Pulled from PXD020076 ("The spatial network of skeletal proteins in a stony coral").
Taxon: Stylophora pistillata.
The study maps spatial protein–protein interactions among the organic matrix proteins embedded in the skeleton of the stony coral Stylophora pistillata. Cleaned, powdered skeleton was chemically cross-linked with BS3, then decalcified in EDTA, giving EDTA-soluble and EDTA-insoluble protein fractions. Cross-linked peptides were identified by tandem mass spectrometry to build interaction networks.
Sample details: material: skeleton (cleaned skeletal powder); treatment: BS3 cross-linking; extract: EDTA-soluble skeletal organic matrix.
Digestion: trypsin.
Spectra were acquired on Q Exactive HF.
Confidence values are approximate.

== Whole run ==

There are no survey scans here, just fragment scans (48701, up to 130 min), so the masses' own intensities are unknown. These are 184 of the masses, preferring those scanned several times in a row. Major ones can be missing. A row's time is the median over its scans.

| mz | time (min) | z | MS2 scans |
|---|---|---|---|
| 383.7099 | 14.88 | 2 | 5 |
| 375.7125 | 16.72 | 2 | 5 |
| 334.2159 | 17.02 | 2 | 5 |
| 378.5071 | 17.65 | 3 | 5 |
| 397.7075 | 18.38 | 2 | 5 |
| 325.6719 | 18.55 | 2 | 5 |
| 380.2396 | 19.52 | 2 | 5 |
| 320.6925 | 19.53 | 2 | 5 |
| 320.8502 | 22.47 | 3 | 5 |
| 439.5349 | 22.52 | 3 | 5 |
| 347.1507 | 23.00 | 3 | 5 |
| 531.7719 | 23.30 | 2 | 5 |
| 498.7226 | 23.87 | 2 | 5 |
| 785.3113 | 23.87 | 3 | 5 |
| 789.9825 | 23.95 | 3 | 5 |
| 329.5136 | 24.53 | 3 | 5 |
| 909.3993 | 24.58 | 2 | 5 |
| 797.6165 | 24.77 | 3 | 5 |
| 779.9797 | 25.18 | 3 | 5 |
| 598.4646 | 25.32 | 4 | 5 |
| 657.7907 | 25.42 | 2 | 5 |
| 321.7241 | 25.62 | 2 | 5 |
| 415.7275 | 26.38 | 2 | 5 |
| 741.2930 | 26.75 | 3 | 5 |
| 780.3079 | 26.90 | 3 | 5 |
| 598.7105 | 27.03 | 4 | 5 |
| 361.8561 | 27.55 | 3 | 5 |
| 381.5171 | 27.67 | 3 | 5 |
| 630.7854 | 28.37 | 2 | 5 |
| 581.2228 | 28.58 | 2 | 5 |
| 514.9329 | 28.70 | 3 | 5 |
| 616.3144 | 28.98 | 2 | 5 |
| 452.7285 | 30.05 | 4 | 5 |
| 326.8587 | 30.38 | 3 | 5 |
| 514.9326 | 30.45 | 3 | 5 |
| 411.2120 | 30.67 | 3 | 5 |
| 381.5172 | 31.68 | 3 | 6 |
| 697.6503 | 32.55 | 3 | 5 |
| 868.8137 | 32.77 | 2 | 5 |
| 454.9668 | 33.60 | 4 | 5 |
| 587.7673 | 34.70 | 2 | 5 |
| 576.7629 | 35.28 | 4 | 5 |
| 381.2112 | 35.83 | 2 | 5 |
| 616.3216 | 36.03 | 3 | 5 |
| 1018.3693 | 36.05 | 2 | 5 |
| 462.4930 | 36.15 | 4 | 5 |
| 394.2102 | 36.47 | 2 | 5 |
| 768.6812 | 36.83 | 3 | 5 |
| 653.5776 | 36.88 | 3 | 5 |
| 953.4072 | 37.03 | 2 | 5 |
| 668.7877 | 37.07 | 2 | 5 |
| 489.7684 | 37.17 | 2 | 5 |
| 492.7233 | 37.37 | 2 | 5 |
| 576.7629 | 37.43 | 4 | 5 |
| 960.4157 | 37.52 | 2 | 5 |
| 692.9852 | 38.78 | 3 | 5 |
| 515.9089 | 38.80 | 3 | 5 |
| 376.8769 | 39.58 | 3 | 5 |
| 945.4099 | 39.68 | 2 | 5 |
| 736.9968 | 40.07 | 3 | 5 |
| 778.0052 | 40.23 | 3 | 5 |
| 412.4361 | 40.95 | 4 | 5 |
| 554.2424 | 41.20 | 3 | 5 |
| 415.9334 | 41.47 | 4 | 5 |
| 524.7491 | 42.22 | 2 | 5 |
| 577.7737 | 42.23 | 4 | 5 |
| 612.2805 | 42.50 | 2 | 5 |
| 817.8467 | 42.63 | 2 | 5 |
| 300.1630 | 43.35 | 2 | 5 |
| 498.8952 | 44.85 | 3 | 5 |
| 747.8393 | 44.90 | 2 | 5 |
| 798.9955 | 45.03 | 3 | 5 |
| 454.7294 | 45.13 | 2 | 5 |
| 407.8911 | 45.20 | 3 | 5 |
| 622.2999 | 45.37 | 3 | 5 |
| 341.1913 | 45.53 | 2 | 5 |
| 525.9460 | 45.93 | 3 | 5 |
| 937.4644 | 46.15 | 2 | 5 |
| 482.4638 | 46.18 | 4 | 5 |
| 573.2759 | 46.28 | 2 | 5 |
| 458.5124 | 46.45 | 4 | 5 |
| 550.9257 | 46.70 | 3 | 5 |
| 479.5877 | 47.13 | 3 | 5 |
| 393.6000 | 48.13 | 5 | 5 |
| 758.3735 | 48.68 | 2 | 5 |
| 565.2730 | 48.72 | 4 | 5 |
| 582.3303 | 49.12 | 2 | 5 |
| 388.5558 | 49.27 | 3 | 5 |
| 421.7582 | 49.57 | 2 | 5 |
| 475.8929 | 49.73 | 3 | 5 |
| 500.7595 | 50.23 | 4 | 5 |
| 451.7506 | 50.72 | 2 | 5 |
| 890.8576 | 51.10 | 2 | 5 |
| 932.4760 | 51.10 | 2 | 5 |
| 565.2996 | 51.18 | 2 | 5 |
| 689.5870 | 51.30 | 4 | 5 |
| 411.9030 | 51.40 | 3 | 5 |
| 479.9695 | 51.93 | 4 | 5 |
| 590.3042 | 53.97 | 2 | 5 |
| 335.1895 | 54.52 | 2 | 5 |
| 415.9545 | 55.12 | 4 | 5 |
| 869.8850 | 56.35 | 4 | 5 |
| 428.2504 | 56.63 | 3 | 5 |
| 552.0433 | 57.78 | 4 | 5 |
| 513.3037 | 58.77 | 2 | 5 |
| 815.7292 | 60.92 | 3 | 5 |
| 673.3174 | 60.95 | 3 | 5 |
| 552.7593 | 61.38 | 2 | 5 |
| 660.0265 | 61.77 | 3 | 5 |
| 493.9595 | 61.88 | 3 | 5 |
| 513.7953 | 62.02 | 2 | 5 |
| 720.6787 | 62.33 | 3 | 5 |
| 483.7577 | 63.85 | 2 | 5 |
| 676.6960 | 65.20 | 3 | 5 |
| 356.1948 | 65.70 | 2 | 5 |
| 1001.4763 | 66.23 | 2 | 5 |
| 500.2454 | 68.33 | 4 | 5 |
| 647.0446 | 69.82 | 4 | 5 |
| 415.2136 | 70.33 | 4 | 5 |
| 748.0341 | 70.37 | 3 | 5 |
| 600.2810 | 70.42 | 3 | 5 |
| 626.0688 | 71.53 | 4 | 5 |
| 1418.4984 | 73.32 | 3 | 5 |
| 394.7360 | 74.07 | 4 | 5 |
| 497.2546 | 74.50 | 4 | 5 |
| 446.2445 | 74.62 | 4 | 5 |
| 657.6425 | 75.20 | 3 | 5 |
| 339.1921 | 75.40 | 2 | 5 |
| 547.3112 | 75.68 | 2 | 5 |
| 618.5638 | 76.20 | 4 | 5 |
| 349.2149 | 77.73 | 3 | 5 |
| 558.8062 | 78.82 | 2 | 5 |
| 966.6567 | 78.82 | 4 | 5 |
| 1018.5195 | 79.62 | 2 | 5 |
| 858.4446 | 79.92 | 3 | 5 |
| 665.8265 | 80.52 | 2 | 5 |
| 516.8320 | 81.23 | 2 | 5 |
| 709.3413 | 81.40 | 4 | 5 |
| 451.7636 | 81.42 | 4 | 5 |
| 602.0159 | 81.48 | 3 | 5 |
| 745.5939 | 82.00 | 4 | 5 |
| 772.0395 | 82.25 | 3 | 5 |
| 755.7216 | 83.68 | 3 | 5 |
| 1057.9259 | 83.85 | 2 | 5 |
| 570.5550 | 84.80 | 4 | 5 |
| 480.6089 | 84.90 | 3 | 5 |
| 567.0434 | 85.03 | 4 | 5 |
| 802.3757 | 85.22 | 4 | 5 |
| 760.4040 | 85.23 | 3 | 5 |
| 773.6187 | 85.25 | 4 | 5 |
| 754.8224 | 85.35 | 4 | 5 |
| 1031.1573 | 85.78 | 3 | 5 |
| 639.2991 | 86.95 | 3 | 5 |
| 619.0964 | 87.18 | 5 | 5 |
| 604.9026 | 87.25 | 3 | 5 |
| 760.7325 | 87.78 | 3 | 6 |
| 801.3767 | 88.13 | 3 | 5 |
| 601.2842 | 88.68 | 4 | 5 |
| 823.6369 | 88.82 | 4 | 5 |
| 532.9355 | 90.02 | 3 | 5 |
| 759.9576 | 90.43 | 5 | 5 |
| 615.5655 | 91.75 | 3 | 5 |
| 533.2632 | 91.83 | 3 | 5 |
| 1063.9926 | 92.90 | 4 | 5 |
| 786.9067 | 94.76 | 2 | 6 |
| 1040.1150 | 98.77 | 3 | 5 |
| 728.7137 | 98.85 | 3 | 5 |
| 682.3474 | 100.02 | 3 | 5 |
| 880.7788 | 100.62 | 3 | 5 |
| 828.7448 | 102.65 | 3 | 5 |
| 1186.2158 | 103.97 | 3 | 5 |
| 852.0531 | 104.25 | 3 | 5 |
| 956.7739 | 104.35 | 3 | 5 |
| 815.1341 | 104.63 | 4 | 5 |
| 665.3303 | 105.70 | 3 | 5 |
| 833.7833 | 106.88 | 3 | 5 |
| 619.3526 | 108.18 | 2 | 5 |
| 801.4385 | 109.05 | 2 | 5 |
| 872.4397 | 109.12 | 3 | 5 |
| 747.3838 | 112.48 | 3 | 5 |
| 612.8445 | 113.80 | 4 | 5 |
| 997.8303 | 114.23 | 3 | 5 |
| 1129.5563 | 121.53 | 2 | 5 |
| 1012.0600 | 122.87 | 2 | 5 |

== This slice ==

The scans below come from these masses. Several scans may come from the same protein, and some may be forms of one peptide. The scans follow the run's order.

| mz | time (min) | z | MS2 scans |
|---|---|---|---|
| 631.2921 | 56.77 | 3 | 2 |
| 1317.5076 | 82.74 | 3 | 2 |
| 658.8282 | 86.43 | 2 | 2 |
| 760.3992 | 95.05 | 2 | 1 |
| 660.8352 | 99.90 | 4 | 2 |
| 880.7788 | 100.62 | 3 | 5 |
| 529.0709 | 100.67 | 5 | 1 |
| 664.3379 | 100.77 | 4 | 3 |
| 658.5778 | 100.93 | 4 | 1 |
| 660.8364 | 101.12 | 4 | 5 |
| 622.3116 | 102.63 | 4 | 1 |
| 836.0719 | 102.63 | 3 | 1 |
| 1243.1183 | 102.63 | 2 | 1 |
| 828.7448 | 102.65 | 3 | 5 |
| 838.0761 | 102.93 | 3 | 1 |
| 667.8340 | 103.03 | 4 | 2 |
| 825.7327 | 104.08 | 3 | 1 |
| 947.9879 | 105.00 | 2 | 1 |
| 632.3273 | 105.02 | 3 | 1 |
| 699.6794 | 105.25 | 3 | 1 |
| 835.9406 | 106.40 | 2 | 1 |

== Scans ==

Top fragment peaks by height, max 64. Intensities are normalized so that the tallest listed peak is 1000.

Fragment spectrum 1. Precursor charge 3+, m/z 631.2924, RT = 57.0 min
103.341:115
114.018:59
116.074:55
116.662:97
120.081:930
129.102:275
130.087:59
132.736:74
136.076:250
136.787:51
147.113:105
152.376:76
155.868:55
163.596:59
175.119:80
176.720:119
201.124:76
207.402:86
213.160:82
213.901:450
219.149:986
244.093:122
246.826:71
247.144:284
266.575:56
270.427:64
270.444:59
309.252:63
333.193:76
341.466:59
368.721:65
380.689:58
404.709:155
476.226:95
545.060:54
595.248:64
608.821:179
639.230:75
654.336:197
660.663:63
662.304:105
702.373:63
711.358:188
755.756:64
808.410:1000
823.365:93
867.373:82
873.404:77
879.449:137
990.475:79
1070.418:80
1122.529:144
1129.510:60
Assignments:
147.113,y1 +K
333.193,y2 +W
654.336,y5 +PSH
711.358,y6 +G
808.410,y7 +P
404.709,y7(2+)
879.449,y8 +A
1122.529,y10 +DQ
823.365,y15(2+)
247.144,b2 +FV
129.102,y1-H2O
130.087,y1-NH3
990.475,y9-NH3
219.149,a2
244.093,int DQ
476.226,int PGPSH
662.304,int PGPSHW
120.081,imm(F)
136.076,imm(Y)
Candidate: FVYGDSTDQAPGPSHWK
Conf.: 0.99

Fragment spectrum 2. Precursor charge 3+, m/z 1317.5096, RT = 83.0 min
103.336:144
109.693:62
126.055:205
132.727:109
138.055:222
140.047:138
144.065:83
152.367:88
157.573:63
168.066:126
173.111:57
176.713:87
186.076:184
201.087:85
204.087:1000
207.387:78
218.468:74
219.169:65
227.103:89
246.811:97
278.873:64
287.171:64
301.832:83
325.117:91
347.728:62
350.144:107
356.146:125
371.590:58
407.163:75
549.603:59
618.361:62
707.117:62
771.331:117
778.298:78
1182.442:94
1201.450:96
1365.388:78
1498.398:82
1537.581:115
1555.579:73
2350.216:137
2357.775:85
Assignments: no ion series assigned
Candidate: no peptide assigned

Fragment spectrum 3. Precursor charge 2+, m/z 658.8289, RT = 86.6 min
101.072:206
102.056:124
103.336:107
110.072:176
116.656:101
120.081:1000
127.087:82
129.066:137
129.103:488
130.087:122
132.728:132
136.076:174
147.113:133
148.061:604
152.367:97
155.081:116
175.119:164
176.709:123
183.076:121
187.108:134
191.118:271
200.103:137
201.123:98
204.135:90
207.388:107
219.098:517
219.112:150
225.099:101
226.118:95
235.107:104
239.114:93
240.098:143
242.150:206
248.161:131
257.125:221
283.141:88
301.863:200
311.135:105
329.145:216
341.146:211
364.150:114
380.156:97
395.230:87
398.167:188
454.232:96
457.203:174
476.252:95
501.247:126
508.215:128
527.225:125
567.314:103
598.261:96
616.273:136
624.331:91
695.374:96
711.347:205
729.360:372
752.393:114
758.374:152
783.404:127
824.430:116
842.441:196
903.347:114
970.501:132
Assignments:
148.061,y1 +E
219.098,y2 +A
219.112,b2 +AF
501.247,b6
616.273,b7 +D
729.360,b8 +I
842.441,b9 +L
970.501,b10 +Q
329.145,y3-H2O
457.203,y4-H2O
598.261,b7-H2O
711.347,b8-H2O
824.430,b9-H2O
191.118,a2
226.118,int PGA
283.141,int GPGA
341.146,int PGAD
454.232,int PGADI
567.314,int PGADIL
101.072,imm(Q)
102.056,imm(E)
120.081,imm(F)
Candidate: AFGPGADILQQAE
Conf.: 0.99

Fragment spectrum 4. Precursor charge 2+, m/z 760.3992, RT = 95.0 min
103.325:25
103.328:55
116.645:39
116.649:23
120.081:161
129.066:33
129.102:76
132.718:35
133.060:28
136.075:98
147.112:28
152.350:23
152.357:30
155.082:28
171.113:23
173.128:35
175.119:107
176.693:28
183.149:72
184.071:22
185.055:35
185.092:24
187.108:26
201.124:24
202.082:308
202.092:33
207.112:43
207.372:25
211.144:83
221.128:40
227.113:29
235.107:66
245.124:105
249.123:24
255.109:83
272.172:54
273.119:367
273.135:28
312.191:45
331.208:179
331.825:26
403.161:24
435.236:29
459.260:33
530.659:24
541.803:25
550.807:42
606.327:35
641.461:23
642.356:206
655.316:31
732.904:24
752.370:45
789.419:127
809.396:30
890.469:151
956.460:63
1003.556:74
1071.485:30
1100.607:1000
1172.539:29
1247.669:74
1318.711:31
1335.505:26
Assignments:
175.119,y1 +R
331.208,y2 +K(+27.99)
642.356,y5 +PVD
789.419,y6 +F
890.469,y7 +T
1003.556,y8 +L
1100.607,y9 +P
550.807,y9(2+)
1247.669,y10 +F
1318.711,y11 +A
202.082,b2 +NS
273.119,b3 +A
541.803,y9-H2O(2+)
184.071,b2-H2O
185.055,b2-NH3
255.109,b3-H2O
403.161,b4-NH3
245.124,a3
183.149,int PL-CO
211.144,int PL
221.128,int TF-CO
249.123,int TF
312.191,int PLT
459.260,int FPLT
120.081,imm(F)
Candidate: NSAFPLTFPVDK(+27.99)R
Conf.: 0.90

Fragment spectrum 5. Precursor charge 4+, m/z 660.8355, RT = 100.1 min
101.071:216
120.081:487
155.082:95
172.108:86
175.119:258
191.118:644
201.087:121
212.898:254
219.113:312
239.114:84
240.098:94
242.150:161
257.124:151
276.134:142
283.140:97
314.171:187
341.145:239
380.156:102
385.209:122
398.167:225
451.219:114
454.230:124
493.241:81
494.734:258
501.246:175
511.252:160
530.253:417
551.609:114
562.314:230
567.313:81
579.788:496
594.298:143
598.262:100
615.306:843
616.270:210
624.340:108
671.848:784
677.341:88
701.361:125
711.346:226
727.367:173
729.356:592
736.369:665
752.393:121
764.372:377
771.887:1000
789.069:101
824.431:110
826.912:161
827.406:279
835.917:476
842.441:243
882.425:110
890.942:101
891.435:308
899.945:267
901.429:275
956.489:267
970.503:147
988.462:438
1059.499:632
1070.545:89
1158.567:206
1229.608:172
Relative to scan 3, this peptide measures about 1323.67 Da heavier. The peaks in common include scan 3's b2, b6, b7, b8, b9 and b10.
Assignments:
175.119,y1 +R
562.314,y4 +C(+57.02)VK
677.341,y5 +D
764.372,y6 +S
901.429,y7 +H
451.219,y7(2+)
988.462,y8 +S
494.734,y8(2+)
1059.499,y9 +A
530.253,y9(2+)
1158.567,y10 +V
579.788,y10(2+)
1229.608,y11 +A
615.306,y11(2+)
671.848,y12(2+) +L
736.369,y13(2+) +E
771.887,y14(2+) +A
835.917,y15(2+) +Q
899.945,y16(2+) +Q
956.489,y17(2+) +L
1070.545,y19(2+) +DI
789.069,y22(3+) +PGA
219.113,b2 +AF
276.134,b3 +G
501.246,b6 +PGA
616.270,b7 +D
729.356,b8 +I
842.441,b9 +L
970.503,b10 +Q
727.367,y13-H2O(2+)
826.912,y15-H2O(2+)
827.406,y15-NH3(2+)
890.942,y16-H2O(2+)
891.435,y16-NH3(2+)
598.262,b7-H2O
711.346,b8-H2O
824.431,b9-H2O
191.118,a2
701.361,a8
155.082,int GP
201.087,int AE
242.150,int LQ
257.124,int QQ
283.140,int GPGA
314.171,int AEL
341.145,int PGAD
385.209,int AELA
454.230,int PGADI
567.313,int PGADIL
101.071,imm(Q)
120.081,imm(F)
Candidate: AFGPGADILQQAELAVASHSDC(+57.02)VKR
Conf.: 0.99

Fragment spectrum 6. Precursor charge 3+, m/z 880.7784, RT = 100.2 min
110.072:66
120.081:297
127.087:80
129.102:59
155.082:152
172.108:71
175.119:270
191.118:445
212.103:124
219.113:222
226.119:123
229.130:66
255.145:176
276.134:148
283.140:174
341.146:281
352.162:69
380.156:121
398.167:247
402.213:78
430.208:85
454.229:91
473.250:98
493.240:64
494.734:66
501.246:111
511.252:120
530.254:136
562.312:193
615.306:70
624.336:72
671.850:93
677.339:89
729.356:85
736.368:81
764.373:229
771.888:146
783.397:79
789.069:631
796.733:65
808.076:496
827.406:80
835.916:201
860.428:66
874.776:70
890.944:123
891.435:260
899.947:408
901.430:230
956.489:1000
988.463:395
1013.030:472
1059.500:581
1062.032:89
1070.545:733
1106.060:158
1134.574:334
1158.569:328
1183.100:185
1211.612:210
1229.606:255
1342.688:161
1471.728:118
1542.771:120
The same neutral mass as scan 5, at another charge and at about the same time. Shared peaks include scan 5's y12(2+), y13(2+), y14(2+), y15(2+), y16(2+), y17(2+), y19(2+) and y22(3+).
Assignments:
175.119,y1 +R
562.312,y4 +C(+57.02)VK
677.339,y5 +D
764.373,y6 +S
901.430,y7 +H
988.463,y8 +S
494.734,y8(2+)
1059.500,y9 +A
530.254,y9(2+)
1158.569,y10 +V
1229.606,y11 +A
615.306,y11(2+)
1342.688,y12 +L
671.850,y12(2+)
1471.728,y13 +E
736.368,y13(2+)
1542.771,y14 +A
771.888,y14(2+)
835.916,y15(2+) +Q
899.947,y16(2+) +Q
956.489,y17(2+) +L
1013.030,y18(2+) +I
1070.545,y19(2+) +D
1106.060,y20(2+) +A
1134.574,y21(2+) +G
1183.100,y22(2+) +P
789.069,y22(3+)
1211.612,y23(2+) +G
808.076,y23(3+)
219.113,b2 +AF
276.134,b3 +G
430.208,b5 +PG
501.246,b6 +A
729.356,b8 +DI
827.406,y15-NH3(2+)
890.944,y16-H2O(2+)
891.435,y16-NH3(2+)
1062.032,y19-NH3(2+)
191.118,a2
402.213,a5
473.250,a6
874.776,prec-H2O(3+)
127.087,int GP-CO
155.082,int GP
212.103,int GPG
226.119,int PGA
283.140,int GPGA
341.146,int PGAD
454.229,int PGADI
110.072,imm(H)
120.081,imm(F)
Candidate: AFGPGADILQQAELAVASHSDC(+57.02)VKR
Conf.: 0.99

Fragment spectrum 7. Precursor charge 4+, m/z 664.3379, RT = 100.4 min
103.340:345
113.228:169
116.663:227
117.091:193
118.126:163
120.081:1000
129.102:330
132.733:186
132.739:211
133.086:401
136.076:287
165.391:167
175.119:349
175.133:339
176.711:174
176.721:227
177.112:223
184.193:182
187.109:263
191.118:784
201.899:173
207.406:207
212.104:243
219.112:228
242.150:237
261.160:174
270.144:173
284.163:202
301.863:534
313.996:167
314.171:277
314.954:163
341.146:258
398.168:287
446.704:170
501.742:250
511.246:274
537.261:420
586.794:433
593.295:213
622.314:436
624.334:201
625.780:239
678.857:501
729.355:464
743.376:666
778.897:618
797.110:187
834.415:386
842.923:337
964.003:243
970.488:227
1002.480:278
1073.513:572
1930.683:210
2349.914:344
Assignments: no ion series assigned
Candidate: not identified

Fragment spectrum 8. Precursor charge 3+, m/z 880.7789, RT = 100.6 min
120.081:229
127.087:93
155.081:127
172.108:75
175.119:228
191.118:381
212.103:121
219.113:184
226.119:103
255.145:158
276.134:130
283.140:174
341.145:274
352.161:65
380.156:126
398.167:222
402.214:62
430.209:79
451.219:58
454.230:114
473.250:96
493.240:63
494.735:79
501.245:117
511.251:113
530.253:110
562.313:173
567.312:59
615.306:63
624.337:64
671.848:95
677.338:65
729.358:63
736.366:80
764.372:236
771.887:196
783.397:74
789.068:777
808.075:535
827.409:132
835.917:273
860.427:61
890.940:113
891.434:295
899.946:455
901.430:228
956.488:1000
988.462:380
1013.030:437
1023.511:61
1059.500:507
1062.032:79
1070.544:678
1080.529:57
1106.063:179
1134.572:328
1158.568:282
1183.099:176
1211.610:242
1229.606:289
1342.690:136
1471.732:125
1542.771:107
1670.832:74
The same precursor as scan 6 and at about the same time. Shared peaks include that scan's y18(2+), y19(2+), y20(2+), y21(2+), y22(2+), y22(3+), y23(2+) and y23(3+).
Assignments:
175.119,y1 +R
562.313,y4 +C(+57.02)VK
677.338,y5 +D
764.372,y6 +S
901.430,y7 +H
451.219,y7(2+)
988.462,y8 +S
494.735,y8(2+)
1059.500,y9 +A
530.253,y9(2+)
1158.568,y10 +V
1229.606,y11 +A
615.306,y11(2+)
1342.690,y12 +L
671.848,y12(2+)
1471.732,y13 +E
736.366,y13(2+)
1542.771,y14 +A
771.887,y14(2+)
1670.832,y15 +Q
835.917,y15(2+)
899.946,y16(2+) +Q
956.488,y17(2+) +L
1013.030,y18(2+) +I
1070.544,y19(2+) +D
1106.063,y20(2+) +A
1134.572,y21(2+) +G
1183.099,y22(2+) +P
789.068,y22(3+)
1211.610,y23(2+) +G
808.075,y23(3+)
219.113,b2 +AF
276.134,b3 +G
430.209,b5 +PG
501.245,b6 +A
729.358,b8 +DI
827.409,y15-NH3(2+)
890.940,y16-H2O(2+)
891.434,y16-NH3(2+)
1062.032,y19-NH3(2+)
191.118,a2
402.214,a5
473.250,a6
127.087,int GP-CO
155.081,int GP
212.103,int GPG
226.119,int PGA
283.140,int GPGA
341.145,int PGAD
454.230,int PGADI
567.312,int PGADIL
120.081,imm(F)
Candidate: AFGPGADILQQAELAVASHSDC(+57.02)VKR
Conf.: 0.99

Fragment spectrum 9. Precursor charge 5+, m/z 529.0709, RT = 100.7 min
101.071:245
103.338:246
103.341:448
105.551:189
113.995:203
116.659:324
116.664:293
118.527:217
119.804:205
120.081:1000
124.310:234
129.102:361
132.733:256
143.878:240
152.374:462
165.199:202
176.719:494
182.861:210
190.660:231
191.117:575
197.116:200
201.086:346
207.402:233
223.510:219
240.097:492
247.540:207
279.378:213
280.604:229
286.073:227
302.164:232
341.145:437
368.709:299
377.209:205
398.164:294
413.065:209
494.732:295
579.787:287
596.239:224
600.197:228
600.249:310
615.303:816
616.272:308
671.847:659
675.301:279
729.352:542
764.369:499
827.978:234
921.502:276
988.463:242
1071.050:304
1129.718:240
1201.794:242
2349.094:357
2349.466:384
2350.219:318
Assignments:
764.369,y6
988.463,y8 +SH
494.732,y8(2+)
579.787,y10(2+) +VA
615.303,y11(2+) +A
671.847,y12(2+) +L
616.272,b7
729.352,b8 +I
191.117,a2
341.145,int PGAD
101.071,imm(Q)
120.081,imm(F)
Candidate: AFGPGADILQQAELAVASHSDC(+57.02)VKR picked at isotope +1
Conf.: 0.90

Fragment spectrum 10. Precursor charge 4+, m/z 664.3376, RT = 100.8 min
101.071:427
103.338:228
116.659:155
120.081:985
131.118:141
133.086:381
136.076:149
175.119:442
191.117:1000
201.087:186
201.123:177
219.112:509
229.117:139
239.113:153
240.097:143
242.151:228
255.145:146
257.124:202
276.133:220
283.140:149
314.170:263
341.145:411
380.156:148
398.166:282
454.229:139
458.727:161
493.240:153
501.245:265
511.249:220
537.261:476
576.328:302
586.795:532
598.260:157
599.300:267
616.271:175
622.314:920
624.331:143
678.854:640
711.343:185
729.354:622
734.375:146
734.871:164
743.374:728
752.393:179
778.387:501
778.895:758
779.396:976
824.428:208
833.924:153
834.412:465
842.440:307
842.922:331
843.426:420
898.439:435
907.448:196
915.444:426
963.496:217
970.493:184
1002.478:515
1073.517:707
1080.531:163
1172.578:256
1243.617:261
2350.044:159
Against scan 8, the neutral mass is about 14.01 Da heavier. Shared peaks include scan 8's b2, b3, b6, b8 and y1. Moved by the same mass: scan 8's y4 to 576.328, y6 to 778.387, y7 to 915.444, y8 to 1002.478, y9 to 1073.517.
Assignments:
175.119,y1 +R
576.328,y4 +C(+57.02)VK(+14.02)
778.387,y6 +SD
915.444,y7 +H
1002.478,y8 +S
1073.517,y9 +A
537.261,y9(2+)
1172.578,y10 +V
586.795,y10(2+)
1243.617,y11 +A
622.314,y11(2+)
678.854,y12(2+) +L
743.374,y13(2+) +E
778.895,y14(2+) +A
842.922,y15(2+) +Q
963.496,y17(2+) +LQ
219.112,b2 +AF
276.133,b3 +G
501.245,b6 +PGA
616.271,b7 +D
729.354,b8 +I
842.440,b9 +L
970.493,b10 +Q
734.375,y13-H2O(2+)
833.924,y15-H2O(2+)
834.412,y15-NH3(2+)
898.439,y16-NH3(2+)
598.260,b7-H2O
711.343,b8-H2O
824.428,b9-H2O
191.117,a2
201.087,int AE
201.123,int DI-CO
229.117,int DI
242.151,int LQ
257.124,int QQ
283.140,int GPGA
314.170,int AEL
341.145,int PGAD
454.229,int PGADI
101.071,imm(Q)
120.081,imm(F)
734.871,y13-H2O(2+) 13C
779.396,y14(2+) 13C
843.426,y15(2+) 13C
Candidate: AFGPGADILQQAELAVASHSDC(+57.02)VK(+14.02)R
Conf.: 0.75
Other possibilities: AFGPGADILQQAELAVASHSD(+14.02)C(+57.02)VKR (prob. 0.15)
Same sequence; the site is what is uncertain.

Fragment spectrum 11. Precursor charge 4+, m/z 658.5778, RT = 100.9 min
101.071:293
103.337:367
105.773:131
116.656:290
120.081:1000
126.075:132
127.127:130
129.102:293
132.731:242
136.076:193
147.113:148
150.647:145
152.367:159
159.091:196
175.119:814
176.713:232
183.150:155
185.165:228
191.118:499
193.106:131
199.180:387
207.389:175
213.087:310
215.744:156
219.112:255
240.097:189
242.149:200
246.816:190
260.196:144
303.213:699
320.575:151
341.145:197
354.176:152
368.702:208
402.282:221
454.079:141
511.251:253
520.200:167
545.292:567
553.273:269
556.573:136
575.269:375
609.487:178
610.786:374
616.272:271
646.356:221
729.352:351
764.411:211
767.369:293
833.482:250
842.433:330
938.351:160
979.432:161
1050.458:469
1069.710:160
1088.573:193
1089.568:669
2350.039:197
Compared with scan 5, this peptide measures about 9.03 Da lighter. The peaks in common include that scan's b2, b7, b8, b9 and y1. Shifted by that mass, divided by the ion's charge: that scan's y4 to 553.273, y8 to 979.432, y9 to 1050.458, y10(2+) to 575.269, y11(2+) to 610.786.
Assignments:
175.119,y1 +R
303.213,y2 +K
402.282,y3 +V
553.273,y4 +C(+47.98)
979.432,y8
1050.458,y9 +A
575.269,y10(2+) +V
610.786,y11(2+) +A
767.369,y14(2+) +AEL
219.112,b2 +AF
616.272,b7
729.352,b8 +I
842.433,b9 +L
191.118,a2
242.149,int LQ
341.145,int PGAD
101.071,imm(Q)
120.081,imm(F)
Candidate: AFGPGADILQQAELAVASHSDC(+47.98)VKR
Conf.: 0.90

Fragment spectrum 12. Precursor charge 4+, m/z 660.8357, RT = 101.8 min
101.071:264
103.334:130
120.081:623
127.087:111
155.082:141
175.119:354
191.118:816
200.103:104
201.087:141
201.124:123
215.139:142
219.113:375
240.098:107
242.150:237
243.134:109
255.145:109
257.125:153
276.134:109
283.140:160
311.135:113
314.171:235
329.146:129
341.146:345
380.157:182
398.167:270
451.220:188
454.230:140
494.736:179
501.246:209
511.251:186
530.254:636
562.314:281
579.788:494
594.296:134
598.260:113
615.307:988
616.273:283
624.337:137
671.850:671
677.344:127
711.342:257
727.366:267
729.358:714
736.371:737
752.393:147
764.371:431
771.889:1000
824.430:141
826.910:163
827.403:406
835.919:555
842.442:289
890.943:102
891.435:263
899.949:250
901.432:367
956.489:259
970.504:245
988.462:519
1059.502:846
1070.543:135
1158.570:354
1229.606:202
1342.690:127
The same neutral mass as scan 6, in a different charge state, but 2 min later. The peaks in common include scan 6's y12, y12(2+), y13(2+), y14(2+), y15(2+), y16(2+), y17(2+) and y19(2+).
Assignments:
175.119,y1 +R
562.314,y4 +C(+57.02)VK
677.344,y5 +D
764.371,y6 +S
901.432,y7 +H
451.220,y7(2+)
988.462,y8 +S
494.736,y8(2+)
1059.502,y9 +A
530.254,y9(2+)
1158.570,y10 +V
579.788,y10(2+)
1229.606,y11 +A
615.307,y11(2+)
1342.690,y12 +L
671.850,y12(2+)
736.371,y13(2+) +E
771.889,y14(2+) +A
835.919,y15(2+) +Q
899.949,y16(2+) +Q
956.489,y17(2+) +L
1070.543,y19(2+) +DI
219.113,b2 +AF
276.134,b3 +G
501.246,b6 +PGA
616.273,b7 +D
729.358,b8 +I
842.442,b9 +L
970.504,b10 +Q
727.366,y13-H2O(2+)
826.910,y15-H2O(2+)
827.403,y15-NH3(2+)
890.943,y16-H2O(2+)
891.435,y16-NH3(2+)
598.260,b7-H2O
711.342,b8-H2O
824.430,b9-H2O
191.118,a2
127.087,int GP-CO
155.082,int GP
200.103,int QA
201.087,int AE
215.139,int EL-CO
242.150,int LQ
243.134,int EL
257.125,int QQ
283.140,int GPGA
311.135,int QAE-H2O
314.171,int AEL
329.146,int QAE
341.146,int PGAD
454.230,int PGADI
101.071,imm(Q)
120.081,imm(F)
Candidate: AFGPGADILQQAELAVASHSDC(+57.02)VKR
Conf.: 0.99

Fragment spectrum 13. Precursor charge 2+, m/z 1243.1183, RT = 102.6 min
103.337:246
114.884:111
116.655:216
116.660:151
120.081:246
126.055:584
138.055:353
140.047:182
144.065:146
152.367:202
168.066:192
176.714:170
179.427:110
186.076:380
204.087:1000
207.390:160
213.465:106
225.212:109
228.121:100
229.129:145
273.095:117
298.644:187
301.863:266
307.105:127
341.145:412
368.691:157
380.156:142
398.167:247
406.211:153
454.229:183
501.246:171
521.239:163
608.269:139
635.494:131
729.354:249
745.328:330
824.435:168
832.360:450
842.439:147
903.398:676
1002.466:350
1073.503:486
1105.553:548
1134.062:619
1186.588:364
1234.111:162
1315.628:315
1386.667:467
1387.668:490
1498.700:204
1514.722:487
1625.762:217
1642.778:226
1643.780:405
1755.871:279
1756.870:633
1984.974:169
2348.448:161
Assignments:
406.211,y3 +C(+57.02)VK
521.239,y4 +D
608.269,y5 +S
745.328,y6 +H
832.360,y7 +S
903.398,y8 +A
1002.466,y9 +V
1073.503,y10 +A
1186.588,y11 +L
1315.628,y12 +E
1386.667,y13 +A
1514.722,y14 +Q
1642.778,y15 +Q
1755.871,y16 +L
501.246,b6
729.354,b8 +DI
842.439,b9 +L
1625.762,y15-NH3
824.435,b9-H2O
341.145,int PGAD
454.229,int PGADI
120.081,imm(F)
1387.668,y13 13C
1643.780,y15 13C
1756.870,y16 13C
Candidate: AFGPGADILQQAELAVASHSDC(+57.02)VK picked at isotope +1
Conf.: 0.95

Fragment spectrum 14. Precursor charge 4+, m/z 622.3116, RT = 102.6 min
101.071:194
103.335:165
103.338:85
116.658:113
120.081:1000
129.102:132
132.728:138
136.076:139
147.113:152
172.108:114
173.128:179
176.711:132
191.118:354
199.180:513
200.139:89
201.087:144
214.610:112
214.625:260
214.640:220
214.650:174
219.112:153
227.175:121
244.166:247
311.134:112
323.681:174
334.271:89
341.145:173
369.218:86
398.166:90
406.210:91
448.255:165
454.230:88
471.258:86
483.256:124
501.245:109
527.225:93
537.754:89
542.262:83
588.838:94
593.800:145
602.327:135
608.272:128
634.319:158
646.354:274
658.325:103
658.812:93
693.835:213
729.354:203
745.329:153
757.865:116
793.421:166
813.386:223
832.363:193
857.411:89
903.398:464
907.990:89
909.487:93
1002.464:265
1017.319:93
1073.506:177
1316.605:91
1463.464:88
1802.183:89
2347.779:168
Assignments:
147.113,y1 +K
406.210,y3 +C(+57.02)V
608.272,y5 +SD
745.329,y6 +H
832.363,y7 +S
903.398,y8 +A
1002.464,y9 +V
1073.506,y10 +A
593.800,y11(2+) +L
658.325,y12(2+) +E
693.835,y13(2+) +A
757.865,y14(2+) +Q
219.112,b2 +AF
501.245,b6
729.354,b8 +DI
129.102,y1-H2O
813.386,y15-NH3(2+)
191.118,a2
341.145,int PGAD
454.230,int PGADI
101.071,imm(Q)
120.081,imm(F)
Candidate: AFGPGADILQQAELAVASHSDC(+57.02)VK picked at isotope +2
Conf.: 0.99

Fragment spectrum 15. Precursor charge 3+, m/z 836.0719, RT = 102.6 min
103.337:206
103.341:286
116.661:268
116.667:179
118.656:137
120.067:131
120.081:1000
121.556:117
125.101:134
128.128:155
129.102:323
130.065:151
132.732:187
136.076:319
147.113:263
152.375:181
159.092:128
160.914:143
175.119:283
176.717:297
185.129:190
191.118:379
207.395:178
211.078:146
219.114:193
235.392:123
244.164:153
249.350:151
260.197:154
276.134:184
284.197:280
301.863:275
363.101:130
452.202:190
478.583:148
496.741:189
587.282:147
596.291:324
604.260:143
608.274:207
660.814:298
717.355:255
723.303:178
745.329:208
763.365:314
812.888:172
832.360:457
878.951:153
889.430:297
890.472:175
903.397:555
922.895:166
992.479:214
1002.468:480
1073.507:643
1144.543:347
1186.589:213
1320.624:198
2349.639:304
Assignments:
147.113,y1 +K
608.274,y5
745.329,y6 +H
832.360,y7 +S
903.397,y8 +A
452.202,y8(2+)
1002.468,y9 +V
1073.507,y10 +A
1186.589,y11 +L
1144.543,y22(2+)
763.365,y22(3+)
219.114,b2 +AF
276.134,b3 +G
992.479,b10
1320.624,b13 +QAE
129.102,y1-H2O
812.888,y15-H2O(2+)
191.118,a2
185.129,int LA
284.197,int LAV
120.081,imm(F)
Candidate: AFGPGADILQQAELAVASHSDC(+57.02)VK plus a sodium ion in place of a proton (+21.982 Da), site not determined
Conf.: 0.40
Other possibilities: something else (prob. 0.60)

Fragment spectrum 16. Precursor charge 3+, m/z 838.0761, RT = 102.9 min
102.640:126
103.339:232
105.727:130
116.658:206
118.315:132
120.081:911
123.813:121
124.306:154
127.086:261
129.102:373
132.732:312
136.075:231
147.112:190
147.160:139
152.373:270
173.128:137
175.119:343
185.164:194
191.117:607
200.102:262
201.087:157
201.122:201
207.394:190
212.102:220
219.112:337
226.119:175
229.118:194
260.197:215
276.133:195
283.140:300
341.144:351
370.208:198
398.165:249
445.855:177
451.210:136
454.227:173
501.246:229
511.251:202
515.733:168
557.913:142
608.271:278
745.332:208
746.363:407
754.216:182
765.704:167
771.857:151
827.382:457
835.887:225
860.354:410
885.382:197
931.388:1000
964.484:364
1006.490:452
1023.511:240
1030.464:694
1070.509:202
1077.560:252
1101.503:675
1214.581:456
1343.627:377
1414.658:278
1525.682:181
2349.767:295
Against scan 5, the neutral mass is about 128.11 Da lighter. Recurring here: that scan's b2, b3 and b6. Shifted by that mass, divided by the ion's charge: that scan's y8 to 860.354 (y7 here), y9 to 931.388 (y8 here), y10 to 1030.464 (y9 here), y10(2+) to 515.733 (y9(2+) here), y11 to 1101.503 (y10 here).
Assignments:
147.112,y1 +K
608.271,y5
745.332,y6 +H
860.354,y7 +S(+27.99)
931.388,y8 +A
1030.464,y9 +V
515.733,y9(2+)
1101.503,y10 +A
1214.581,y11 +L
1343.627,y12 +E
1414.658,y13 +A
771.857,y14(2+) +Q
835.887,y15(2+) +Q
1006.490,y18(2+) +DIL
1070.509,y20(2+) +GA
746.363,y21(3+) +P
219.112,b2 +AF
276.133,b3 +G
501.246,b6 +PGA
129.102,y1-H2O
1525.682,y14-NH3
827.382,y15-NH3(2+)
191.117,a2
200.102,int QA
201.087,int AE
201.122,int DI-CO
212.102,int GPG
226.119,int PGA
229.118,int DI
283.140,int GPGA
341.144,int PGAD
370.208,int LQQ
454.227,int PGADI
120.081,imm(F)
Candidate: AFGPGADILQQAELAVAS(+27.99)HSDC(+57.02)VK
Conf.: 0.90

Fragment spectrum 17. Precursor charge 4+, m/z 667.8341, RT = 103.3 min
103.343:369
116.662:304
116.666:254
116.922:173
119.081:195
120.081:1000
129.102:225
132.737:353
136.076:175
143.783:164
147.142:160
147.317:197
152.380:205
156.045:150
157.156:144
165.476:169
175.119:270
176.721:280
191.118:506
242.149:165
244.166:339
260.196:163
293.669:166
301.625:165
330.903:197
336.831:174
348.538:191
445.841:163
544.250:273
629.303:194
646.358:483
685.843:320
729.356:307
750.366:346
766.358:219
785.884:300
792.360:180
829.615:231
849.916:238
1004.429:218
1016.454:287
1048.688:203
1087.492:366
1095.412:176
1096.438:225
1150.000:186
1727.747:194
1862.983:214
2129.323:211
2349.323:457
Assignments:
175.119,y1 +R
792.360,y6
1016.454,y8 +SH
1087.492,y9 +A
544.250,y9(2+)
629.303,y11(2+) +AV
685.843,y12(2+) +L
750.366,y13(2+) +E
785.884,y14(2+) +A
849.916,y15(2+) +Q
729.356,b8
191.118,a2
242.149,int AVA
120.081,imm(F)
Candidate: AFGPGADILQQAELAVASHS(+27.99)DC(+57.02)VKR
Conf.: 0.20
Other possibilities: AFGPGADILQQAELAVASHSDC(+57.02)VK(+27.99)R (prob. 0.15); something else (prob. 0.65)
Same sequence; the site is what is uncertain.

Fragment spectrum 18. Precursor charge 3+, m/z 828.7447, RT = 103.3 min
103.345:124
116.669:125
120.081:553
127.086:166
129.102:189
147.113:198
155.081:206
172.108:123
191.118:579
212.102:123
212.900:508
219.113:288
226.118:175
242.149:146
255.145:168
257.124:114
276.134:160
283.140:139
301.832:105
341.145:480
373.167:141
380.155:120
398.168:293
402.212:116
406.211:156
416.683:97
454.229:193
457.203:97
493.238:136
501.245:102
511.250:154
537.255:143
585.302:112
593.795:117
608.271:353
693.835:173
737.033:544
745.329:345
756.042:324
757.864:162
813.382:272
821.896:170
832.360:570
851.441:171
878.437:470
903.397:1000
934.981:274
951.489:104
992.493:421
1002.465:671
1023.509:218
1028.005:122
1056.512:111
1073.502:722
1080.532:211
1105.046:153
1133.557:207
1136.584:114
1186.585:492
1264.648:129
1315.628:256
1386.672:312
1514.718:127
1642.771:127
Relative to scan 16, the neutral mass is about 27.99 Da lighter. Recurring here: that scan's b2, b3, b6, y1, y5 and y6. Moved by the same mass: scan 16's y7 to 832.360, y8 to 903.397, y9 to 1002.465, y10 to 1073.502, y11 to 1186.585.
Assignments:
147.113,y1 +K
406.211,y3 +C(+57.02)V
608.271,y5 +SD
745.329,y6 +H
373.167,y6(2+)
832.360,y7 +S
416.683,y7(2+)
903.397,y8 +A
1002.465,y9 +V
1073.502,y10 +A
537.255,y10(2+)
1186.585,y11 +L
593.795,y11(2+)
1315.628,y12 +E
1386.672,y13 +A
693.835,y13(2+)
1514.718,y14 +Q
757.864,y14(2+)
1642.771,y15 +Q
821.896,y15(2+)
878.437,y16(2+) +L
934.981,y17(2+) +I
992.493,y18(2+) +D
1028.005,y19(2+) +A
1056.512,y20(2+) +G
1105.046,y21(2+) +P
737.033,y21(3+)
1133.557,y22(2+) +G
756.042,y22(3+)
219.113,b2 +AF
276.134,b3 +G
501.245,b6 +PGA
129.102,y1-H2O
813.382,y15-NH3(2+)
191.118,a2
127.086,int GP-CO
155.081,int GP
212.102,int GPG
226.118,int PGA
242.149,int LQ
257.124,int QQ
283.140,int GPGA
341.145,int PGAD
454.229,int PGADI
457.203,int QQAE
120.081,imm(F)
Candidate: AFGPGADILQQAELAVASHSDC(+57.02)VK
Conf.: 0.99

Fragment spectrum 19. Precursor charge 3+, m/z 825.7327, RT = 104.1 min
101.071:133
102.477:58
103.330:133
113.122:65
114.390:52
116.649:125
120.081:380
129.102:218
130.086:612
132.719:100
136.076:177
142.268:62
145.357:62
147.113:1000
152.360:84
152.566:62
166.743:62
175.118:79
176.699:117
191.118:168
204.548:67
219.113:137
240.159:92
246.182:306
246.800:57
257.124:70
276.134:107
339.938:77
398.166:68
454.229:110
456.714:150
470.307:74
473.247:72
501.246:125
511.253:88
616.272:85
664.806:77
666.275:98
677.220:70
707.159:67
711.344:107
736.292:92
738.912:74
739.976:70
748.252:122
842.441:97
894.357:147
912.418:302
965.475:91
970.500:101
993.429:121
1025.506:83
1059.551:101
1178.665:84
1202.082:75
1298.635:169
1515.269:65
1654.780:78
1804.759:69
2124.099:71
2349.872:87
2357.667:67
Compared with scan 18, this peptide measures about 9.04 Da lighter. The peaks in common include that scan's b2, b3, b6 and y1. Shifted by that mass: scan 18's y6 to 736.292, y8 to 894.357, y9 to 993.429.
Assignments:
147.113,y1 +K
246.182,y2 +V
736.292,y6
894.357,y8 +AS
993.429,y9 +V
219.113,b2 +AF
276.134,b3 +G
501.246,b6 +PGA
616.272,b7 +D
842.441,b9 +IL
970.500,b10 +Q
1298.635,b13 +QAE
129.102,y1-H2O
130.086,y1-NH3
711.344,b8-H2O
191.118,a2
473.247,a6
257.124,int QQ
454.229,int PGADI
101.071,imm(Q)
120.081,imm(F)
Candidate: AFGPGADILQQAELAVASHSDC(+47.98)VK
Conf.: 0.85
Other possibilities: something else (prob. 0.15)

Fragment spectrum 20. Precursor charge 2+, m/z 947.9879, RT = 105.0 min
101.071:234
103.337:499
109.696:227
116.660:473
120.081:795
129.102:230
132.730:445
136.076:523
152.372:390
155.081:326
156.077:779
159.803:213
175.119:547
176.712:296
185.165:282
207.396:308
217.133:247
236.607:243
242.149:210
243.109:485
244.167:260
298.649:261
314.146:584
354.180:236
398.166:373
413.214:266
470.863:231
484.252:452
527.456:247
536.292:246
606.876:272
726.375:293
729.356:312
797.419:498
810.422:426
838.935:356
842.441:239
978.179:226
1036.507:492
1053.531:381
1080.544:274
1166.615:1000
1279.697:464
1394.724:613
Against scan 3, this peptide measures about 578.32 Da heavier. Shared peaks include that scan's b8 and b9. Moved by the same mass: scan 3's y1 to 726.375 (y7 here), y2 to 797.419 (y8 here).
Assignments:
156.077,y1 +H
243.109,y2 +S
314.146,y3 +A
413.214,y4 +V
484.252,y5 +A
726.375,y7 +EL
797.419,y8 +A
1053.531,y10 +QQ
1166.615,y11 +L
1279.697,y12 +I
1394.724,y13 +D
810.422,y16(2+) +PGA
838.935,y17(2+) +G
729.356,b8
842.441,b9 +L
1036.507,y10-NH3
1080.544,b11-H2O
155.081,int GP
242.149,int LQ
101.071,imm(Q)
120.081,imm(F)
Candidate: AFGPGADILQQAELAVASH
Conf.: 0.99

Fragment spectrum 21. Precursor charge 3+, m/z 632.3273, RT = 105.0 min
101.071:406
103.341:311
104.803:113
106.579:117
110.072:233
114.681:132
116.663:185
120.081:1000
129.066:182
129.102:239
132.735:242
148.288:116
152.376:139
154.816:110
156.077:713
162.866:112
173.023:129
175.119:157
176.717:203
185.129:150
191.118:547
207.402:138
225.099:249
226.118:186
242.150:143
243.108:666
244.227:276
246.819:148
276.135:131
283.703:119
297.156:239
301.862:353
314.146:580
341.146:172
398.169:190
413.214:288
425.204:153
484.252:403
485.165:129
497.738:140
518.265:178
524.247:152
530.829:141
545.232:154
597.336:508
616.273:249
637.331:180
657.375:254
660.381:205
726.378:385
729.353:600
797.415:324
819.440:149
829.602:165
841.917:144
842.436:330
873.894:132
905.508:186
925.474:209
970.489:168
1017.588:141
Same neutral mass as scan 20, at another charge and at about the same time. Recurring here: scan 20's b9, y1, y2, y3, y4, y5, y7 and y8.
Assignments:
156.077,y1 +H
243.108,y2 +S
314.146,y3 +A
413.214,y4 +V
484.252,y5 +A
597.336,y6 +L
726.378,y7 +E
797.415,y8 +A
925.474,y9 +Q
276.135,b3 +AFG
616.273,b7
729.353,b8 +I
842.436,b9 +L
225.099,y2-H2O
518.265,y10-H2O(2+)
191.118,a2
129.066,int GA
185.129,int LA
226.118,int PGA
242.150,int LQ
341.146,int PGAD
101.071,imm(Q)
110.072,imm(H)
120.081,imm(F)
Candidate: AFGPGADILQQAELAVASH
Conf.: 0.99

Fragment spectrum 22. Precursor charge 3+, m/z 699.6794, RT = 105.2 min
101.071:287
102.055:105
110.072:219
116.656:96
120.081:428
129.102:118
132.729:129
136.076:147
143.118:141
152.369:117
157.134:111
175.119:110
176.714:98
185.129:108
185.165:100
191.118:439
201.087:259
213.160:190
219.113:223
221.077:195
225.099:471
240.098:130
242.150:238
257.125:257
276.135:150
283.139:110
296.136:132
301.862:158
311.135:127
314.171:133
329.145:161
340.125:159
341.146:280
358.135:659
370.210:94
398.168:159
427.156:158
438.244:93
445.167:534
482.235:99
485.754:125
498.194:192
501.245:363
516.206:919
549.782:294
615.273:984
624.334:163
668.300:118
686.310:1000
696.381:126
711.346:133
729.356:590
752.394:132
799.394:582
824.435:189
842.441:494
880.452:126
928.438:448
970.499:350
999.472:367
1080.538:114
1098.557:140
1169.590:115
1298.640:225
Relative to scan 20, the neutral mass is about 202.06 Da heavier. The peaks in common include scan 20's b8 and b9. Moved by the same mass: scan 20's y1 to 358.135 (y3 here), y2 to 445.167 (y4 here), y3 to 516.206 (y5 here), y4 to 615.273 (y6 here), y5 to 686.310 (y7 here).
Assignments:
221.077,y2 +SD
358.135,y3 +H
445.167,y4 +S
516.206,y5 +A
615.273,y6 +V
686.310,y7 +A
799.394,y8 +L
928.438,y9 +E
999.472,y10 +A
219.113,b2 +AF
276.135,b3 +G
501.245,b6 +PGA
729.356,b8 +DI
842.441,b9 +L
970.499,b10 +Q
1098.557,b11 +Q
1169.590,b12 +A
1298.640,b13 +E
340.125,y3-H2O
427.156,y4-H2O
498.194,y5-H2O
668.300,y7-H2O
711.346,b8-H2O
824.435,b9-H2O
1080.538,b11-H2O
191.118,a2
157.134,int LA-CO
185.129,int LA
201.087,int AE
225.099,int SH
242.150,int LQ
257.125,int QQ
283.139,int GPGA
296.136,int ASH
311.135,int QAE-H2O
314.171,int AEL
329.145,int QAE
341.146,int PGAD
370.210,int LQQ
101.071,imm(Q)
102.055,imm(E)
110.072,imm(H)
120.081,imm(F)
Candidate: AFGPGADILQQAELAVASHSD
Conf.: 0.99

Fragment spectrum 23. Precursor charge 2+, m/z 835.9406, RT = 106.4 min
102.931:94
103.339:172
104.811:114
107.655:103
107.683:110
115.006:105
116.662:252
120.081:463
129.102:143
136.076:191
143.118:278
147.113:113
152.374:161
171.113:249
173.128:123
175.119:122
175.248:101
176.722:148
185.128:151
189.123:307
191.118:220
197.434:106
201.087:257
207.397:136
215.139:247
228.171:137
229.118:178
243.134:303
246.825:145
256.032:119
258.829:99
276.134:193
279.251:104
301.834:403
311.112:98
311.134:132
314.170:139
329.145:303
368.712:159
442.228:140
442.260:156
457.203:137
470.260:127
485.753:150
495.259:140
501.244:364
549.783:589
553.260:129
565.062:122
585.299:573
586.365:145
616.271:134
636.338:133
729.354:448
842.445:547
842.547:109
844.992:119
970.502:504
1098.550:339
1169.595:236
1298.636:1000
Compared with scan 21, the neutral mass is about 224.09 Da lighter. Shared peaks include scan 21's b3, b7, b8 and b9. Moved by the same mass: that scan's y4 to 189.123 (y2 here).
Assignments:
189.123,y2 +VA
276.134,b3 +AFG
501.244,b6 +PGA
616.271,b7 +D
729.354,b8 +I
842.445,b9 +L
970.502,b10 +Q
1098.550,b11 +Q
1169.595,b12 +A
1298.636,b13 +E
171.113,y2-H2O
191.118,a2
311.134,int QAE-H2O
314.170,int AEL
329.145,int QAE
442.228,int QAEL
457.203,int QQAE
470.260,int DILQ
120.081,imm(F)
Candidate: AFGPGADILQQAELAVA
Conf.: 0.99

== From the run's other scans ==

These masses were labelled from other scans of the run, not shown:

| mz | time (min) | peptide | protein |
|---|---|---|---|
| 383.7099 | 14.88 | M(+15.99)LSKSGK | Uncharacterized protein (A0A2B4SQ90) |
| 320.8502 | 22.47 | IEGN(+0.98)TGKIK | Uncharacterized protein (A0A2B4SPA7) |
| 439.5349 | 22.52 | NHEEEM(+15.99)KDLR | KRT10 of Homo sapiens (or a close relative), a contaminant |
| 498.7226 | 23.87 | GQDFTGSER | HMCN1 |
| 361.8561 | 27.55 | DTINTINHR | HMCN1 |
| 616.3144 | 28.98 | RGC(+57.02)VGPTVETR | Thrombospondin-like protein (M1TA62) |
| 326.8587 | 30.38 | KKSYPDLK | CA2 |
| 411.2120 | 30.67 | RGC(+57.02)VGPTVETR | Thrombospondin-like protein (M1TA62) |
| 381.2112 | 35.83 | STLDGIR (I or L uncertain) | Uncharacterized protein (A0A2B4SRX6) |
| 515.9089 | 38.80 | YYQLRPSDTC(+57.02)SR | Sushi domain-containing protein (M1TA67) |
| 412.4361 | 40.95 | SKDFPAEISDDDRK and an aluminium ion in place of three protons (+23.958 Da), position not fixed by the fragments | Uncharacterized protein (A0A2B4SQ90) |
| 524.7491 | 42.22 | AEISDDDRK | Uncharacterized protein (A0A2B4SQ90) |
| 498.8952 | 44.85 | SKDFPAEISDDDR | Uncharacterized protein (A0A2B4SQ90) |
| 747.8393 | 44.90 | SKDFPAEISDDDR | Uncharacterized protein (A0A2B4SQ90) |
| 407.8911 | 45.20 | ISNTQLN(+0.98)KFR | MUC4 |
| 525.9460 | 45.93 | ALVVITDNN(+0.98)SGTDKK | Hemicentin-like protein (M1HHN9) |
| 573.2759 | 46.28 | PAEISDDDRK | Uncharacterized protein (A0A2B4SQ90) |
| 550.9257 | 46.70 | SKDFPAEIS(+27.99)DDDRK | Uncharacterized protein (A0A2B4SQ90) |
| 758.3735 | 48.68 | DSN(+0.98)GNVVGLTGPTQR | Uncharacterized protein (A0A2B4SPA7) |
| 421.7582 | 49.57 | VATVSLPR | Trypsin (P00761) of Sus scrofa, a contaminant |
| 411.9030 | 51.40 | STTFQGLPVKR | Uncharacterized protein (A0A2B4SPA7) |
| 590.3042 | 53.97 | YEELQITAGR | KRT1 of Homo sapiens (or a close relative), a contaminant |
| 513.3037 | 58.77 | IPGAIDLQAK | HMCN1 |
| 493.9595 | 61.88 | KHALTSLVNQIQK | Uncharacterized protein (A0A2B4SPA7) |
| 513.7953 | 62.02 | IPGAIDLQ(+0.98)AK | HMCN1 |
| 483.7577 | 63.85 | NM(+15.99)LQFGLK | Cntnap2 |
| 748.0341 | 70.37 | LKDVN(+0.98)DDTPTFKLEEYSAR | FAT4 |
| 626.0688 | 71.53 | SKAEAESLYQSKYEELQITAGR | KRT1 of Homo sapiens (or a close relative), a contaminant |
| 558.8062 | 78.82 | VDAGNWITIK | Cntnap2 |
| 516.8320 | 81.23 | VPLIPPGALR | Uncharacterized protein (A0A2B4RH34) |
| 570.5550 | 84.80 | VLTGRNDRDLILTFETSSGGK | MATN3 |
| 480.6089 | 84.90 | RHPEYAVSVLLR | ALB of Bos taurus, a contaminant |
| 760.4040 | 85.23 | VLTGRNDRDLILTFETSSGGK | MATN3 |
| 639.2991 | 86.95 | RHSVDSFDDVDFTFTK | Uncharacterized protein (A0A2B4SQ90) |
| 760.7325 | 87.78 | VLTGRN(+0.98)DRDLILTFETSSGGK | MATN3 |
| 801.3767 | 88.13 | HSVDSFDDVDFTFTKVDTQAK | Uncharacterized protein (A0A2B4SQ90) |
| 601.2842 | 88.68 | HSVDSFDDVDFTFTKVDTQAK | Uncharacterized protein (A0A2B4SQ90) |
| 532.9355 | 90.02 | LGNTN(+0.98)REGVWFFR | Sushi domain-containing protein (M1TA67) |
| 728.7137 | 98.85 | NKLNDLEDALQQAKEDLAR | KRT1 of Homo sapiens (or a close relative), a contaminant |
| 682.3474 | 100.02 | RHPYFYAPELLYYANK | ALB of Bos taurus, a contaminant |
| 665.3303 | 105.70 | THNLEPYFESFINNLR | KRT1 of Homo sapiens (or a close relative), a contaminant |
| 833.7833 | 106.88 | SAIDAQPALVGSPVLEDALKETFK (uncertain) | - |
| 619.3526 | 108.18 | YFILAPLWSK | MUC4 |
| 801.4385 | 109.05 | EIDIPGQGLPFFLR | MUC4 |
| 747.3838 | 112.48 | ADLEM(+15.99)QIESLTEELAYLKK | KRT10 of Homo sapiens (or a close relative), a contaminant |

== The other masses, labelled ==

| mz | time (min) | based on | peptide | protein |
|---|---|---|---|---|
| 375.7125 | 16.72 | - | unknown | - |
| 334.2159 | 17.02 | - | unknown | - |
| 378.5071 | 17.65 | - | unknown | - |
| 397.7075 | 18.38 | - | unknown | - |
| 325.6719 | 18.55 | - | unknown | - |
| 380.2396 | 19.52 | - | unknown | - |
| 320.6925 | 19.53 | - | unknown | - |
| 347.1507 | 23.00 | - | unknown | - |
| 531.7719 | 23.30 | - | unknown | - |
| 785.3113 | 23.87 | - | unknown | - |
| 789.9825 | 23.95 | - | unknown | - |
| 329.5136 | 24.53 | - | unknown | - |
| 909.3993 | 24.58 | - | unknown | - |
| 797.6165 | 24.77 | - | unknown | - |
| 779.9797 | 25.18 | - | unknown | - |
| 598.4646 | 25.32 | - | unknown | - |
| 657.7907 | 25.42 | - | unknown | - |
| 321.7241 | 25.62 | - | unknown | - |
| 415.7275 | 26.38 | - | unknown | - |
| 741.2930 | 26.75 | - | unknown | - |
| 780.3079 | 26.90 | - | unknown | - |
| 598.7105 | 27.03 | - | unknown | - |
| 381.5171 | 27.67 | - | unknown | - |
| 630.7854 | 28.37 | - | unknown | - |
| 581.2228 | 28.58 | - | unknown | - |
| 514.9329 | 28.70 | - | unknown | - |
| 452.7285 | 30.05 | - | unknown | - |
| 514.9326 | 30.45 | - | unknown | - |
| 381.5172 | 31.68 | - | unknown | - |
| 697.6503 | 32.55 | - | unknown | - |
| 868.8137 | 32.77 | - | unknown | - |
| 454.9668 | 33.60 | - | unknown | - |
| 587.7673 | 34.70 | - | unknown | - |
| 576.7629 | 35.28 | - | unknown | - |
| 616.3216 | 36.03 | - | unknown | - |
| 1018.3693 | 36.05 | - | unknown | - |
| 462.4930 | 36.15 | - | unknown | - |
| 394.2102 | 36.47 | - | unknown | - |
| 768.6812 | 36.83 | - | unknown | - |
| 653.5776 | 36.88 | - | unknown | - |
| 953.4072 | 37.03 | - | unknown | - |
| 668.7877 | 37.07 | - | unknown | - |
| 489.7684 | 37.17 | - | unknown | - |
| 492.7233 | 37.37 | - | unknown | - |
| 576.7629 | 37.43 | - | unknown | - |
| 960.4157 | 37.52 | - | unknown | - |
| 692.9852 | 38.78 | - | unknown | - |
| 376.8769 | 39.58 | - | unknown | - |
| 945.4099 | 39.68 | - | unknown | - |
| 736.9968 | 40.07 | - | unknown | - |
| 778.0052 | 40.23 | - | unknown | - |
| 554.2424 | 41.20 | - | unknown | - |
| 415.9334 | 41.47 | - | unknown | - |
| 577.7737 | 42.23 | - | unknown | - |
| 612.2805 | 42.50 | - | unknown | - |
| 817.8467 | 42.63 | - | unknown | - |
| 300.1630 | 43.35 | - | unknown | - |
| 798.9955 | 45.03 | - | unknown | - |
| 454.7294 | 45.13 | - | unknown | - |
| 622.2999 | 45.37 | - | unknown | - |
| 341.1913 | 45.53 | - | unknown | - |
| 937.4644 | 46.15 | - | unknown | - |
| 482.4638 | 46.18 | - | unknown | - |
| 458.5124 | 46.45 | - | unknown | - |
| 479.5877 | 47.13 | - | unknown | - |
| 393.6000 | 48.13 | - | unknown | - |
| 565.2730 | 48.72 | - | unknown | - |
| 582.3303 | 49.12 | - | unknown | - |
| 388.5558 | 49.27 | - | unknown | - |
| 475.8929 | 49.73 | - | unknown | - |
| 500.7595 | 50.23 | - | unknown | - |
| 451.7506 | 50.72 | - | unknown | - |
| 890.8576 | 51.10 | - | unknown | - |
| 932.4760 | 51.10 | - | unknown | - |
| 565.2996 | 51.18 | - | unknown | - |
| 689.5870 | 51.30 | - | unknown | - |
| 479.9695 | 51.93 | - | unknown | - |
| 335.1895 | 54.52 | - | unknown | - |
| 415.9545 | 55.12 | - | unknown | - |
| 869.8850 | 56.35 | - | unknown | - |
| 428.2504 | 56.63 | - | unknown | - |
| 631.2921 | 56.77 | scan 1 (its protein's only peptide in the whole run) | FVYGDSTDQAPGPSHWK | CA2 (rests on one peptide) |
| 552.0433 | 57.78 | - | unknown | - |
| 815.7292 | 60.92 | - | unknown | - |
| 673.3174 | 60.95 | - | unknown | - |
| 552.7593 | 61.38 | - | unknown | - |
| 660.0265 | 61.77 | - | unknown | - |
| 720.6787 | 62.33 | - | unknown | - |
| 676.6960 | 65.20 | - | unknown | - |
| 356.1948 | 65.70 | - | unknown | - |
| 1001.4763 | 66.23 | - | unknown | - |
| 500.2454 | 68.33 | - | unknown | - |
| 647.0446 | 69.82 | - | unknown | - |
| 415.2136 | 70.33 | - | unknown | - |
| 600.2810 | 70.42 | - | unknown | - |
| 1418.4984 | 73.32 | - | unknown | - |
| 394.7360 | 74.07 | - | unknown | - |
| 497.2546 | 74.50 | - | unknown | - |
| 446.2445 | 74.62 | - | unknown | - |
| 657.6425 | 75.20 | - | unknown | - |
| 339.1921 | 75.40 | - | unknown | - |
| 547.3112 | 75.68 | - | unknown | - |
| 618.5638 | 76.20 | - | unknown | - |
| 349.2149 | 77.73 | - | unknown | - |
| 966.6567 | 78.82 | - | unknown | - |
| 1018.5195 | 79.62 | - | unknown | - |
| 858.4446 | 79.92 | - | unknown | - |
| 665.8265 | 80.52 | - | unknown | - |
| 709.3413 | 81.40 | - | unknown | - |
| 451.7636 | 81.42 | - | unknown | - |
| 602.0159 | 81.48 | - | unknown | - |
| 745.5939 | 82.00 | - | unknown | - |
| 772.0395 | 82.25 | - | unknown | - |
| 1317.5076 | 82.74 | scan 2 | unknown | - |
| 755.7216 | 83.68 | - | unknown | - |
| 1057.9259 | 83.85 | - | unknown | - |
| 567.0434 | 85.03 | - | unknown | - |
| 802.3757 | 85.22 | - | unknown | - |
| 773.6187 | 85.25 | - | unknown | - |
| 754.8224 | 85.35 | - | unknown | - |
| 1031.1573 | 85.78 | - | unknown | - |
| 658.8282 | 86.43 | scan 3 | AFGPGADILQQAE | TMPRSS9 |
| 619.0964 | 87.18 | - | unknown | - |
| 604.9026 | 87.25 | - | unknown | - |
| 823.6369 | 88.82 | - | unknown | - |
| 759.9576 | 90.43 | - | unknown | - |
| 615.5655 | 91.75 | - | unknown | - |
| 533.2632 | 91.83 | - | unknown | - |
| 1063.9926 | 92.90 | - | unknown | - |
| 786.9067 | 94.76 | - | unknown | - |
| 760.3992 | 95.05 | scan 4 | NSAFPLTFPVDK(+27.99)R | TMPRSS9 |
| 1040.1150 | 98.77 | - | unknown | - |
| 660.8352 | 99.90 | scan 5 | AFGPGADILQQAELAVASHSDC(+57.02)VKR | TMPRSS9 |
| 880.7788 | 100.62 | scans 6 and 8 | AFGPGADILQQAELAVASHSDC(+57.02)VKR | TMPRSS9 |
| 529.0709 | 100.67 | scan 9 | AFGPGADILQQAELAVASHSDC(+57.02)VKR picked at isotope +1 | TMPRSS9 |
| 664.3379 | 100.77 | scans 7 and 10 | AFGPGADILQQAELAVASHSDC(+57.02)VK(+14.02)R (site uncertain) | TMPRSS9 |
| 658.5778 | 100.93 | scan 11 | AFGPGADILQQAELAVASHSDC(+47.98)VKR | TMPRSS9 |
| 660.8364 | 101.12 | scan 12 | AFGPGADILQQAELAVASHSDC(+57.02)VKR | TMPRSS9 |
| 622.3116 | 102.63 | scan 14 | AFGPGADILQQAELAVASHSDC(+57.02)VK picked at isotope +2 | TMPRSS9 |
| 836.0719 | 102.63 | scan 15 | AFGPGADILQQAELAVASHSDC(+57.02)VK and a sodium ion in place of a proton (+21.982 Da), position not fixed by the fragments (only a guess) | TMPRSS9, if the peptide is right |
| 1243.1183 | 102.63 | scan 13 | AFGPGADILQQAELAVASHSDC(+57.02)VK picked at isotope +1 | TMPRSS9 |
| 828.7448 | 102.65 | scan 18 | AFGPGADILQQAELAVASHSDC(+57.02)VK | TMPRSS9 |
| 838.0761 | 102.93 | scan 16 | AFGPGADILQQAELAVAS(+27.99)HSDC(+57.02)VK | TMPRSS9 |
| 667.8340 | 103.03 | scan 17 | AFGPGADILQQAELAVASHS(+27.99)DC(+57.02)VKR (only a guess) | TMPRSS9, if the peptide is right |
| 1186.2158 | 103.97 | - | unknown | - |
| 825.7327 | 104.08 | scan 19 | AFGPGADILQQAELAVASHSDC(+47.98)VK | TMPRSS9 |
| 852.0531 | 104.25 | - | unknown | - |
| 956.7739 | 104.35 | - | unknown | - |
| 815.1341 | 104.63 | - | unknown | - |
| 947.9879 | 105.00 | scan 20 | AFGPGADILQQAELAVASH | TMPRSS9 |
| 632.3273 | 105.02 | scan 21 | AFGPGADILQQAELAVASH | TMPRSS9 |
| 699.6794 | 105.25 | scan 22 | AFGPGADILQQAELAVASHSD | TMPRSS9 |
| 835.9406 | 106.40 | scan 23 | AFGPGADILQQAELAVA | TMPRSS9 |
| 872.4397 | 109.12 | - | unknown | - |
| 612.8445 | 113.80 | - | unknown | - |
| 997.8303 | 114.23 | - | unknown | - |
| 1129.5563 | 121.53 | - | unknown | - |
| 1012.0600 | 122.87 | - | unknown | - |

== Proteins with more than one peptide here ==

- Scans 3, 4, 5, 6, 8, 9, 10, 11, 12, 13, 14, 16, 18, 19, 20, 21, 22 and 23: 7 peptides of Transmembrane protease serine 9 (TMPRSS9, A0A2B4SA38). These scans cover residues 517-529 and 729-753 of its 789 residues. Scans 15 and 17 may belong here too.